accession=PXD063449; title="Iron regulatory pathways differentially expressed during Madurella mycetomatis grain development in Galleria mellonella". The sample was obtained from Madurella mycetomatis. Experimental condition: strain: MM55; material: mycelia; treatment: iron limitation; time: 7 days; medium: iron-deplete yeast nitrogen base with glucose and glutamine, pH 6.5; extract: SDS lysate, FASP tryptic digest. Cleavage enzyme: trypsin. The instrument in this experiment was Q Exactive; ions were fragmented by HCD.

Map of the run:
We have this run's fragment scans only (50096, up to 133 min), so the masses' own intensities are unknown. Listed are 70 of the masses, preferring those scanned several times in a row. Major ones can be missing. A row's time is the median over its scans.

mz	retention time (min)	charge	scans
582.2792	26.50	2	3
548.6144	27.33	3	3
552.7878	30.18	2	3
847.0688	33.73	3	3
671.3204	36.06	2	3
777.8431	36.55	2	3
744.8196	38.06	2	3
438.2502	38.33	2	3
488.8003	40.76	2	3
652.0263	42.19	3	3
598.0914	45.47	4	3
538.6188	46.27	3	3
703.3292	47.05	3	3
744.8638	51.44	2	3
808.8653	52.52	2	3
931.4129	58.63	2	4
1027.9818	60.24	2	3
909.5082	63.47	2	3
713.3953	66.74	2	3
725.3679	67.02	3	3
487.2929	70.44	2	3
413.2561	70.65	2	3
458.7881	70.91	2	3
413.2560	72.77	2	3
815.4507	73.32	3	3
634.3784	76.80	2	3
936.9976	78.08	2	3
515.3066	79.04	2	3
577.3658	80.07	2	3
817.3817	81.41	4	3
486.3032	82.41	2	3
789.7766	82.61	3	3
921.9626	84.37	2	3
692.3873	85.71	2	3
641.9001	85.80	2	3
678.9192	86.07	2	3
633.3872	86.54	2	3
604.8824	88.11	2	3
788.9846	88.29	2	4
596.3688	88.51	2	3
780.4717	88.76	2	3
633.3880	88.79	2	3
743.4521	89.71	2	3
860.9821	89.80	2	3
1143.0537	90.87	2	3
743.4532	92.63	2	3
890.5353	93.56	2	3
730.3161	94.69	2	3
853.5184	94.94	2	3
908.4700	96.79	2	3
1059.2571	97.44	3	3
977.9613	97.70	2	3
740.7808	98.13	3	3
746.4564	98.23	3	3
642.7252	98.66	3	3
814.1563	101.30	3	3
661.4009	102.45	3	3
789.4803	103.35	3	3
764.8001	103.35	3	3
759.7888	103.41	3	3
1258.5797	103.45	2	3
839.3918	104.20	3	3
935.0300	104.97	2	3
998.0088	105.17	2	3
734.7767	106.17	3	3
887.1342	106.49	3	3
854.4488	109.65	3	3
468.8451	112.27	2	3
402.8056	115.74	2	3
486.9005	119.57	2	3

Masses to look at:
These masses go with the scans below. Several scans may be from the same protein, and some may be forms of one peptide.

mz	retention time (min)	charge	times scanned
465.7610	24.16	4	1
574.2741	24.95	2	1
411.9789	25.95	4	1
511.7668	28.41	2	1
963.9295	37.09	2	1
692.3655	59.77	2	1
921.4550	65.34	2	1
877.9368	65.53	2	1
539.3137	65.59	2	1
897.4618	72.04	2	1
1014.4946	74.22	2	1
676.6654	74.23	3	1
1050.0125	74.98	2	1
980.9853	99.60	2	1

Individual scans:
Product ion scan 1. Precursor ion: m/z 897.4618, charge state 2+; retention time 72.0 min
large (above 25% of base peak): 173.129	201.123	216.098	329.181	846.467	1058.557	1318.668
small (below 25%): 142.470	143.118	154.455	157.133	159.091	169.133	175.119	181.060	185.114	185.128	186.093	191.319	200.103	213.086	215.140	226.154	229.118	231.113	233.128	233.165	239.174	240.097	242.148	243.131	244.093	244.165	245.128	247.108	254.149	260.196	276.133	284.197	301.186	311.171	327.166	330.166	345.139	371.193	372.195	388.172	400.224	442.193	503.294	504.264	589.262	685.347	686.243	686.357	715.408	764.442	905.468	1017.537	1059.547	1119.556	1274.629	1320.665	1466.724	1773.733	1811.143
Best candidate: TNIFPYPDLTESLQR
How sure: 85%
Not ruled out: -
Protein: DUF7924 domain-containing protein (MMYC01_206328, A0A175W0L3)
Ions assigned: 175.119 -> y1, 216.098 -> b2, 301.186 -> a3, 311.171 -> b3-H2O, 329.181 -> b3, 330.166 -> int(DLT), 503.294 -> y4, 846.467 -> y7, 1058.557 -> y9, 1318.668 -> y11

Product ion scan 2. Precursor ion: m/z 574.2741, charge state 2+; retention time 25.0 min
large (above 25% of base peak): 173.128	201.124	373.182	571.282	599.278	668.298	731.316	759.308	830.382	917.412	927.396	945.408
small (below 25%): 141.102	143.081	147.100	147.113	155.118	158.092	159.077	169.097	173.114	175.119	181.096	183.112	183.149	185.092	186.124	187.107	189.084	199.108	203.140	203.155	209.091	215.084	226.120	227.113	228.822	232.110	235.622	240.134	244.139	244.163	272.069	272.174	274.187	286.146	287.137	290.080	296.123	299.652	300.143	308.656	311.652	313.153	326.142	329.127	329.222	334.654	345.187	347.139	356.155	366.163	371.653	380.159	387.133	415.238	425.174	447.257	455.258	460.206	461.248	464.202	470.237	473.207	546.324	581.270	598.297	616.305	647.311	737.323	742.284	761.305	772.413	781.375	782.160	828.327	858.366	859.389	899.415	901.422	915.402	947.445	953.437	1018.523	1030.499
Best candidate: SREPEC[Carbamidomethyl]VSLA
How sure: 99%
Not ruled out: -
Protein: Guanine nucleotide-binding protein subunit beta-like protein (MMYC01_202663, A0A175WCS6)
Ions assigned: 169.097 -> int(VS-H2O), 173.128 -> int(SL-CO), 183.112 -> int(SL-H2O), 187.107 -> int(VS), 201.124 -> int(SL), 203.140 -> y2, 227.113 -> b2-NH3, 244.139 -> b2, 272.069 -> int(EC[Carbamidomethyl]-H2O), 290.080 -> int(EC[Carbamidomethyl]), 300.143 -> b5^2+, 329.127 -> int(C[Carbamidomethyl]VS-H2O), 345.187 -> a3, 347.139 -> int(C[Carbamidomethyl]VS), 356.155 -> b3-NH3, 373.182 -> b3, 380.159 -> b6^2+, 387.133 -> int(PEC[Carbamidomethyl]), 464.202 -> b8-H2O^2+, 470.237 -> b4, 473.207 -> b8^2+, 571.282 -> a5, 581.270 -> b5-H2O, 599.278 -> b5, 731.316 -> a6, 742.284 -> b6-NH3, 759.308 -> b6, 830.382 -> a7, 858.366 -> b7, 917.412 -> a8, 927.396 -> b8-H2O, 945.408 -> b8

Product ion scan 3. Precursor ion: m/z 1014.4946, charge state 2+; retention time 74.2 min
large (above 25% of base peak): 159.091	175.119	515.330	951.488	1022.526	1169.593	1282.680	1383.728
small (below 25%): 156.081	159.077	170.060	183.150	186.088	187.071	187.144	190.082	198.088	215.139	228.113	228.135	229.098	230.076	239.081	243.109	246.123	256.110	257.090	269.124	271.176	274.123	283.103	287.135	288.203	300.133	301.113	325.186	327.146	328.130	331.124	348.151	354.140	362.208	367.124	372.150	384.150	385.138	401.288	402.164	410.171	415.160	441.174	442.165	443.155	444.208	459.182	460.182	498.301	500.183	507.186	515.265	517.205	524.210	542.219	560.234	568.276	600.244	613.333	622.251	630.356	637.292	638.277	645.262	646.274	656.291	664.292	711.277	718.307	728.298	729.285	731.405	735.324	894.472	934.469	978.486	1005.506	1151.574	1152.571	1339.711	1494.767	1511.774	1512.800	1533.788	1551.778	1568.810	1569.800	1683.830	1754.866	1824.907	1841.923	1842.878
Best candidate: WSADGQTLFAGYTDNIIR
How sure: 99%
Not ruled out: -
Protein: Guanine nucleotide-binding protein subunit beta-like protein (MMYC01_202663, A0A175WCS6)
Ions assigned: 159.077 -> int(SA), 159.091 -> imm W, 175.119 -> y1, 186.088 -> int(GQ), 187.071 -> int(AD), 187.144 -> int(TL-CO), 215.139 -> int(TL), 228.135 -> int(NI), 230.076 -> int(DN), 246.123 -> a2, 256.110 -> b2-H2O, 269.124 -> int(GQT-H2O), 271.176 -> y2-NH3, 287.135 -> int(GQT), 288.203 -> y2, 301.113 -> int(DGQ), 327.146 -> b3-H2O, 331.124 -> int(TDN), 362.208 -> int(TLF), 372.150 -> int(ADGQ), 401.288 -> y3, 402.164 -> int(DGQT), 444.208 -> int(TDNI), 460.182 -> b4, 498.301 -> y4-NH3, 515.330 -> y4, 517.205 -> b5, 613.333 -> y5-NH3, 630.356 -> y5, 645.262 -> b6, 728.298 -> b7-H2O, 729.285 -> b7-NH3, 731.405 -> y6, 894.472 -> y7, 934.469 -> y8-NH3, 951.488 -> y8, 1022.526 -> y9, 1151.574 -> y10-H2O, 1152.571 -> y10-NH3, 1169.593 -> y10, 1282.680 -> y11, 1383.728 -> y12, 1494.767 -> y13-NH3, 1511.774 -> y13, 1551.778 -> y14-NH3, 1568.810 -> y14, 1683.830 -> y15, 1754.866 -> y16

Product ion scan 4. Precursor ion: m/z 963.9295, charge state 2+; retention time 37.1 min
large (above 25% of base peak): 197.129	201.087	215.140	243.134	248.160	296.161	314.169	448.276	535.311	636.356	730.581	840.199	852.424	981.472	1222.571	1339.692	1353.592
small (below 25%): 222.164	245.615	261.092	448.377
Best candidate: ELAEMDQEETDTSSLTK
How sure: 99%
Not ruled out: -
Protein: Sister chromatid cohesion protein pds5 (MMYC01_208229, A0A175VU00)
Ions assigned: 201.087 -> int(AE), 215.140 -> a2, 243.134 -> b2, 248.160 -> y2, 261.092 -> int(EM), 296.161 -> b3-H2O, 314.169 -> b3, 448.276 -> y4, 535.311 -> y5, 636.356 -> y6, 852.424 -> y8, 981.472 -> y9, 1353.592 -> y12

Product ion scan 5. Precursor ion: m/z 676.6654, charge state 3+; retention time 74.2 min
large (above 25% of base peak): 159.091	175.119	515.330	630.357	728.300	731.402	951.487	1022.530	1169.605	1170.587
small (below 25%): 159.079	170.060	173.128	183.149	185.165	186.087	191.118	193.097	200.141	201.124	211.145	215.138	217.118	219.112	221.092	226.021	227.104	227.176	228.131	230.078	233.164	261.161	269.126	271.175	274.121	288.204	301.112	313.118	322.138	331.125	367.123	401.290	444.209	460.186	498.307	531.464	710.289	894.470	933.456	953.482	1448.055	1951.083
The same neutral mass as scan 3, in a different charge state and at about the same time. Recurring here: scan 3's y3, y4, y5, y6, y7, y8, y9 and y10.
Best candidate: WSADGQTLFAGYTDNIIR
How sure: 99%
Not ruled out: -
Protein: Guanine nucleotide-binding protein subunit beta-like protein (MMYC01_202663, A0A175WCS6)
Ions assigned: 159.091 -> imm W, 175.119 -> y1, 186.087 -> int(GQ), 191.118 -> int(FA-CO), 193.097 -> int(GY-CO), 215.138 -> int(TL), 219.112 -> int(FA), 221.092 -> int(GY), 227.176 -> int(II), 230.078 -> int(DN), 233.164 -> int(LF-CO), 261.161 -> int(LF), 271.175 -> y2-NH3, 274.121 -> b2, 288.204 -> y2, 301.112 -> int(DGQ), 322.138 -> int(GYT), 331.125 -> int(TDN), 401.290 -> y3, 444.209 -> int(TDNI), 460.186 -> b4, 498.307 -> y4-NH3, 515.330 -> y4, 630.357 -> y5, 728.300 -> b7-H2O, 731.402 -> y6, 894.470 -> y7, 951.487 -> y8, 1022.530 -> y9, 1169.605 -> y10

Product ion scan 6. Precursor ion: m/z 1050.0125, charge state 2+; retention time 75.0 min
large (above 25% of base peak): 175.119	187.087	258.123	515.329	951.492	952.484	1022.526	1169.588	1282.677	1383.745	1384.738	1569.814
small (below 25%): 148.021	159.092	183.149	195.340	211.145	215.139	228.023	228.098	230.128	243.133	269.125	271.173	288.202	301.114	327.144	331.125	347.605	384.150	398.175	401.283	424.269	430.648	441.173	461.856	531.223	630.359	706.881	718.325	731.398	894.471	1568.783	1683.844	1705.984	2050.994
Against scan 3, this peptide measures about 71.04 Da heavier. Shared peaks include that scan's y7, y8, y9, y10, y11, y12, y14 and y15. Shifted by that mass: scan 3's b4 to 531.223 (b5 here).
Best candidate: AWSADGQTLFAGYTDNIIR
How sure: 99%
Not ruled out: -
Protein: Guanine nucleotide-binding protein subunit beta-like protein (MMYC01_202663, A0A175WCS6)
Ions assigned: 159.092 -> imm W, 175.119 -> y1, 215.139 -> int(TL), 230.128 -> a2, 258.123 -> b2, 271.173 -> y2-NH3, 288.202 -> y2, 301.114 -> int(DGQ), 327.144 -> b3-H2O, 331.125 -> int(TDN), 398.175 -> b4-H2O, 401.283 -> y3, 515.329 -> y4, 531.223 -> b5, 630.359 -> y5, 731.398 -> y6, 894.471 -> y7, 951.492 -> y8, 1022.526 -> y9, 1169.588 -> y10, 1282.677 -> y11, 1383.745 -> y12, 1384.738 -> y12 iso1, 1568.783 -> y14, 1683.844 -> y15

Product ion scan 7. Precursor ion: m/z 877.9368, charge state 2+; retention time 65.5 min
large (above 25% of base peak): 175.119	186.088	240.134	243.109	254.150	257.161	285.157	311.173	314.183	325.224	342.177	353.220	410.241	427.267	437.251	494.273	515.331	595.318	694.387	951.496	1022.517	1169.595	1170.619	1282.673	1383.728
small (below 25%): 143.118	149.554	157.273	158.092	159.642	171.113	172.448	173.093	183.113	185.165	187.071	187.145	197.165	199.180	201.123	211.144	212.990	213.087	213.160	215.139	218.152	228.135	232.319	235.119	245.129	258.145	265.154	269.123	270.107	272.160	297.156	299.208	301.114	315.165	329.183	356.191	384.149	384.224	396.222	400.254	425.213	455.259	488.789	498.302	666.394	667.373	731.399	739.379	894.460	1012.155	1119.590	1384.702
Compared with scan 5, the neutral mass is about 273.12 Da lighter. Recurring here: scan 5's y1, y4, y6, y7, y8, y9 and y10. Shifted by that mass: that scan's b4 to 187.071 (b2 here).
Best candidate: ADGQTLFAGYTDNIIR
How sure: 99%
Not ruled out: -
Protein: Guanine nucleotide-binding protein subunit beta-like protein (MMYC01_202663, A0A175WCS6)
Ions assigned: 158.092 -> y1-NH3, 175.119 -> y1, 187.071 -> b2, 301.114 -> int(DGQ), 498.302 -> y4-NH3, 515.331 -> y4, 731.399 -> y6, 894.460 -> y7, 951.496 -> y8, 1022.517 -> y9, 1169.595 -> y10, 1282.673 -> y11, 1383.728 -> y12

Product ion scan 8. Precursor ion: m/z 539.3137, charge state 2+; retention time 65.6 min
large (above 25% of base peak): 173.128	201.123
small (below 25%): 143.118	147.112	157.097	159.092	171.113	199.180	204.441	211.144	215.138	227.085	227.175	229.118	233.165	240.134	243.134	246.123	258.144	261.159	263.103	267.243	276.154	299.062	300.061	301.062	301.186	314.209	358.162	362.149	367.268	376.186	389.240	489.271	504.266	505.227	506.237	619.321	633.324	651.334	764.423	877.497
Best candidate: SIIIFDLEK
How sure: 99%
Not ruled out: -
Protein: Guanine nucleotide-binding protein subunit beta-like protein (MMYC01_202663, A0A175WCS6)
Ions assigned: 147.112 -> y1, 173.128 -> a2, 199.180 -> int(II-CO), 201.123 -> b2, 215.138 -> int(LE-CO), 227.175 -> int(II), 229.118 -> int(DL), 233.165 -> int(IF-CO), 243.134 -> int(LE), 258.144 -> y2-H2O, 261.159 -> int(IF), 263.103 -> int(FD), 276.154 -> y2, 314.209 -> b3, 358.162 -> int(DLE), 376.186 -> int(IFD), 389.240 -> y3, 489.271 -> int(IIFD), 504.266 -> y4, 505.227 -> int(FDLE), 633.324 -> y5-H2O, 651.334 -> y5, 764.423 -> y6, 877.497 -> y7

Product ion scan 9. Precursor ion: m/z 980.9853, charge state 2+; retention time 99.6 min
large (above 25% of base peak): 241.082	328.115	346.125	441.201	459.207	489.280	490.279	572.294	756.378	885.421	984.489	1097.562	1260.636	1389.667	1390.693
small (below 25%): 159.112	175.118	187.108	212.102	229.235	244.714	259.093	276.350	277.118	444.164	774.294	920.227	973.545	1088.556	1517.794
Best candidate: [Acetyl]-SESLLEYLVEHEPAFR
How sure: 99%
Not ruled out: -
Protein: Vacuolar-sorting protein SNF7 (MMYC01_204634, A0A175W2H8)
Ions assigned: 175.118 -> y1, 241.082 -> b2-H2O, 259.093 -> b2, 328.115 -> b3-H2O, 346.125 -> b3, 441.201 -> b4-H2O, 459.207 -> b4, 490.279 -> y4, 572.294 -> b5, 756.378 -> y6, 885.421 -> y7, 984.489 -> y8, 1097.562 -> y9, 1260.636 -> y10, 1389.667 -> y11

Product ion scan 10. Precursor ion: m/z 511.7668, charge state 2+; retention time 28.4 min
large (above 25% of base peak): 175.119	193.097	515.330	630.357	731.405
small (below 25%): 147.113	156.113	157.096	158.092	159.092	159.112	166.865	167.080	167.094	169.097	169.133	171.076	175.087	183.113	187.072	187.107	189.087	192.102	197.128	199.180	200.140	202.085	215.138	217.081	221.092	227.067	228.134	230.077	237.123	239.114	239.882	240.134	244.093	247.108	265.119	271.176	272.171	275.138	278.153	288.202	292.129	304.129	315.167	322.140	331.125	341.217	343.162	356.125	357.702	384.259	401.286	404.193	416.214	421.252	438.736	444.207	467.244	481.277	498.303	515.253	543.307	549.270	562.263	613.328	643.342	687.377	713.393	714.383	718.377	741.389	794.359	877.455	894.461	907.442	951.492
Against scan 7, the neutral mass is about 732.34 Da lighter. Shared peaks include scan 7's y1, y4, y6, y7 and y8.
Best candidate: AGYTDNIIR
How sure: 99%
Not ruled out: -
Protein: Guanine nucleotide-binding protein subunit beta-like protein (MMYC01_202663, A0A175WCS6)
Ions assigned: 158.092 -> y1-NH3, 175.119 -> y1, 189.087 -> int(TD-CO), 193.097 -> int(GY-CO), 200.140 -> int(NI-CO), 217.081 -> int(TD), 221.092 -> int(GY), 228.134 -> int(NI), 230.077 -> int(DN), 237.123 -> int(YT-CO), 247.108 -> int(YT-H2O), 265.119 -> int(YT), 271.176 -> y2-NH3, 288.202 -> y2, 292.129 -> b3, 304.129 -> int(GYT-H2O), 322.140 -> int(GYT), 331.125 -> int(TDN), 341.217 -> int(NII), 343.162 -> int(DNI), 384.259 -> y3-NH3, 401.286 -> y3, 438.736 -> y7-H2O^2+, 444.207 -> int(TDNI), 467.244 -> y8-H2O^2+, 498.303 -> y4-NH3, 515.330 -> y4, 613.328 -> y5-NH3, 630.357 -> y5, 713.393 -> y6-H2O, 714.383 -> y6-NH3, 731.405 -> y6, 894.461 -> y7, 951.492 -> y8

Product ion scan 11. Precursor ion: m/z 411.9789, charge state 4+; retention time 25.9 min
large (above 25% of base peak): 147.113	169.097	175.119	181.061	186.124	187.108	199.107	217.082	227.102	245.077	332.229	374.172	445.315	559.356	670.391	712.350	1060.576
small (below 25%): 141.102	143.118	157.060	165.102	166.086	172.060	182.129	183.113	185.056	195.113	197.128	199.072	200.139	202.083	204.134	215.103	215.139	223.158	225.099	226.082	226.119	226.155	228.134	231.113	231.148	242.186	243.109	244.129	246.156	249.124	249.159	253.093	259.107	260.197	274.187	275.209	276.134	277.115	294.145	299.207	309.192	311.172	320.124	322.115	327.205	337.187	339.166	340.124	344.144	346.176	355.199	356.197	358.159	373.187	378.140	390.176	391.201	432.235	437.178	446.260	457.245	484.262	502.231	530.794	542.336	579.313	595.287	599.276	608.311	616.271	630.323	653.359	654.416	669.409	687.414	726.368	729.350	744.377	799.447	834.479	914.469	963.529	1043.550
Best candidate: VDELKPEFQNIGKK
How sure: 99%
Not ruled out: -
Protein: Guanine nucleotide-binding protein subunit beta-like protein (MMYC01_202663, A0A175WCS6)
Ions assigned: 147.113 -> y1, 187.108 -> a2, 215.103 -> b2, 223.158 -> y4^2+, 275.209 -> y2, 299.207 -> int(IGK), 332.229 -> y3, 337.187 -> int(KPE-H2O), 344.144 -> b3, 355.199 -> int(KPE), 358.159 -> int(DEL), 374.172 -> int(PEF), 390.176 -> int(FQN), 445.315 -> y4, 502.231 -> int(PEFQ), 530.794 -> y9^2+, 542.336 -> y5-NH3, 559.356 -> y5, 616.271 -> int(PEFQN), 670.391 -> y6-NH3, 687.414 -> y6, 834.479 -> y7, 963.529 -> y8, 1043.550 -> y9-NH3, 1060.576 -> y9

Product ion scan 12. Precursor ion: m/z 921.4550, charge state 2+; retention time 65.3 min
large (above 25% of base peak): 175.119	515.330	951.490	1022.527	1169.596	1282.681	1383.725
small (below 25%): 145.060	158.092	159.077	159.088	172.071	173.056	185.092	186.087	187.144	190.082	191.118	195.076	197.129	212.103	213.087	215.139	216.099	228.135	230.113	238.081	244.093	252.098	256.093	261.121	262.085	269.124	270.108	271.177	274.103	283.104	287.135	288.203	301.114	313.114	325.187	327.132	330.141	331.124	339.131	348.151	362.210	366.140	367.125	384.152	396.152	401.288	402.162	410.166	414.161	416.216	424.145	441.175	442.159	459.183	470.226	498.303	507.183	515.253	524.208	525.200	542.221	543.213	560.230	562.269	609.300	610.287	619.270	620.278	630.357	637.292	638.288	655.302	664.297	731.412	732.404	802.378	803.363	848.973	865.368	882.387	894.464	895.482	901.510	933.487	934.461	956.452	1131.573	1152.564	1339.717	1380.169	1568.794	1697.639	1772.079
Against scan 7, the neutral mass is about 87.04 Da heavier. The peaks in common include scan 7's y1, y4, y7, y8, y9, y10, y11 and y12. Shifted by that mass: scan 7's b2 to 274.103 (b3 here).
Best candidate: SADGQTLFAGYTDNIIR
How sure: 99%
Not ruled out: -
Protein: Guanine nucleotide-binding protein subunit beta-like protein (MMYC01_202663, A0A175WCS6)
Ions assigned: 145.060 -> int(DG-CO), 158.092 -> y1-NH3, 159.077 -> b2, 173.056 -> int(DG), 175.119 -> y1, 186.087 -> int(GQ), 187.144 -> int(TL-CO), 197.129 -> int(TL-H2O), 212.103 -> int(QT-H2O), 215.139 -> int(TL), 228.135 -> int(NI), 230.113 -> int(QT), 244.093 -> int(ADG), 256.093 -> b3-H2O, 269.124 -> int(GQT-H2O), 271.177 -> y2-NH3, 274.103 -> b3, 287.135 -> int(GQT), 288.203 -> y2, 301.114 -> int(DGQ), 313.114 -> b4-H2O, 331.124 -> b4, 362.210 -> int(TLF), 401.288 -> y3, 402.162 -> int(DGQT), 441.175 -> b5-H2O, 442.159 -> b5-NH3, 459.183 -> b5, 498.303 -> y4-NH3, 515.330 -> y4, 542.221 -> b6-H2O, 560.230 -> b6, 630.357 -> y5, 655.302 -> b7-H2O, 802.378 -> b8-H2O, 803.363 -> b8-NH3, 894.464 -> y7, 933.487 -> y8-H2O, 934.461 -> y8-NH3, 951.490 -> y8, 1022.527 -> y9, 1152.564 -> y10-NH3, 1169.596 -> y10, 1282.681 -> y11, 1383.725 -> y12, 1568.794 -> y14

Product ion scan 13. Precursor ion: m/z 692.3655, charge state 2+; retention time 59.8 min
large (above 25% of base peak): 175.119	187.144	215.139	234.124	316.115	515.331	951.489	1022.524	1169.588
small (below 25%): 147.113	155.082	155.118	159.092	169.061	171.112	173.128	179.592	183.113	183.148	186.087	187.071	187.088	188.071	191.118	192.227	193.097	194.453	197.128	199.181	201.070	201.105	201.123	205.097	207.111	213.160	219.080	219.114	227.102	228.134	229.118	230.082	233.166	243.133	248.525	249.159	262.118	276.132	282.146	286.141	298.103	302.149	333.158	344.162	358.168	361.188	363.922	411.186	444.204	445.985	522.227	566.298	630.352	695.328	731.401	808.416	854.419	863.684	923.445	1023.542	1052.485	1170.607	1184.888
Relative to scan 10, the neutral mass is about 361.20 Da heavier. Recurring here: that scan's y1, y4, y5, y6 and y8.
Best candidate: TLFAGYTDNIIR
How sure: 99%
Not ruled out: -
Protein: Guanine nucleotide-binding protein subunit beta-like protein (MMYC01_202663, A0A175WCS6)
Ions assigned: 175.119 -> y1, 187.144 -> a2, 197.128 -> b2-H2O, 215.139 -> b2, 276.132 -> int(FAG), 515.331 -> y4, 630.352 -> y5, 731.401 -> y6, 951.489 -> y8, 1022.524 -> y9, 1169.588 -> y10

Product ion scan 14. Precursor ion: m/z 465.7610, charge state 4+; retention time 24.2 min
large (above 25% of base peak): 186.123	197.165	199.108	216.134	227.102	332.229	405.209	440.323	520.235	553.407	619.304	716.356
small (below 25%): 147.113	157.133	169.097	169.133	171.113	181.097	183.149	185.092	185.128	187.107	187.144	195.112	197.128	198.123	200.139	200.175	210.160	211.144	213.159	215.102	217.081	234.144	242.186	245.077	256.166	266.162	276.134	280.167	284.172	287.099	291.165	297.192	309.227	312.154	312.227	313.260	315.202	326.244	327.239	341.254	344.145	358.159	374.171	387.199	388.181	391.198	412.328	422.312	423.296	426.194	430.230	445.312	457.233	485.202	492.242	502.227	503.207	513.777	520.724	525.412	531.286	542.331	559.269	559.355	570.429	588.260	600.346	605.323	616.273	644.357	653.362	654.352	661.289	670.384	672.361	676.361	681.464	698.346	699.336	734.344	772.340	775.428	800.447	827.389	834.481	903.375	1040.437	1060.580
Against scan 11, the neutral mass is about 215.13 Da heavier. Recurring here: that scan's y1, y3, y4, y5, y7 and y9. Moved by the same mass: that scan's b2 to 430.230 (b4 here), b3 to 559.269 (b5 here).
Best candidate: SKVDELKPEFQNIGKK
How sure: 99%
Not ruled out: -
Protein: Guanine nucleotide-binding protein subunit beta-like protein (MMYC01_202663, A0A175WCS6)
Ions assigned: 147.113 -> y1, 198.123 -> b2-H2O, 199.108 -> b2-NH3, 216.134 -> b2, 297.192 -> b3-H2O, 315.202 -> b3, 332.229 -> y3, 430.230 -> b4, 445.312 -> y4, 513.777 -> b9^2+, 542.331 -> y5-NH3, 559.269 -> b5, 559.355 -> y5, 644.357 -> a6, 670.384 -> y6-NH3, 672.361 -> b6, 800.447 -> b7, 834.481 -> y7, 1060.580 -> y9

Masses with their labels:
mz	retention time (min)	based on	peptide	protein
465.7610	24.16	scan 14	SKVDELKPEFQNIGKK	Guanine nucleotide-binding protein subunit beta-like protein (A0A175WCS6)
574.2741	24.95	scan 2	SREPEC[Carbamidomethyl]VSLA	Guanine nucleotide-binding protein subunit beta-like protein (A0A175WCS6)
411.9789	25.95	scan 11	VDELKPEFQNIGKK	Guanine nucleotide-binding protein subunit beta-like protein (A0A175WCS6)
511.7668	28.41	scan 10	AGYTDNIIR	Guanine nucleotide-binding protein subunit beta-like protein (A0A175WCS6)
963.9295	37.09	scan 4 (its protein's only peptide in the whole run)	ELAEMDQEETDTSSLTK	Sister chromatid cohesion protein pds5 (A0A175VU00) (rests on one peptide)
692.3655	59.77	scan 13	TLFAGYTDNIIR	Guanine nucleotide-binding protein subunit beta-like protein (A0A175WCS6)
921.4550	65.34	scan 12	SADGQTLFAGYTDNIIR	Guanine nucleotide-binding protein subunit beta-like protein (A0A175WCS6)
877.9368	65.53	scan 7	ADGQTLFAGYTDNIIR	Guanine nucleotide-binding protein subunit beta-like protein (A0A175WCS6)
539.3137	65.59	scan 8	SIIIFDLEK	Guanine nucleotide-binding protein subunit beta-like protein (A0A175WCS6)
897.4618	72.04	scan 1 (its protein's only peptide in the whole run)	TNIFPYPDLTESLQR	DUF7924 domain-containing protein (A0A175W0L3) (rests on one peptide)
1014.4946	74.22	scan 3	WSADGQTLFAGYTDNIIR	Guanine nucleotide-binding protein subunit beta-like protein (A0A175WCS6)
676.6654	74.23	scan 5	WSADGQTLFAGYTDNIIR	Guanine nucleotide-binding protein subunit beta-like protein (A0A175WCS6)
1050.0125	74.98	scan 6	AWSADGQTLFAGYTDNIIR	Guanine nucleotide-binding protein subunit beta-like protein (A0A175WCS6)
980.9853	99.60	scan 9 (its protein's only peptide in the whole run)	[Acetyl]-SESLLEYLVEHEPAFR	Vacuolar-sorting protein SNF7 (A0A175W2H8) (rests on one peptide)

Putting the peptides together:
- Scans 2, 3, 5, 6, 7, 8, 10, 11, 12, 13 and 14: 10 peptides of Guanine nucleotide-binding protein subunit beta-like protein (MMYC01_202663, A0A175WCS6). These scans cover residues 255-263 and 265-308 of its 316 residues.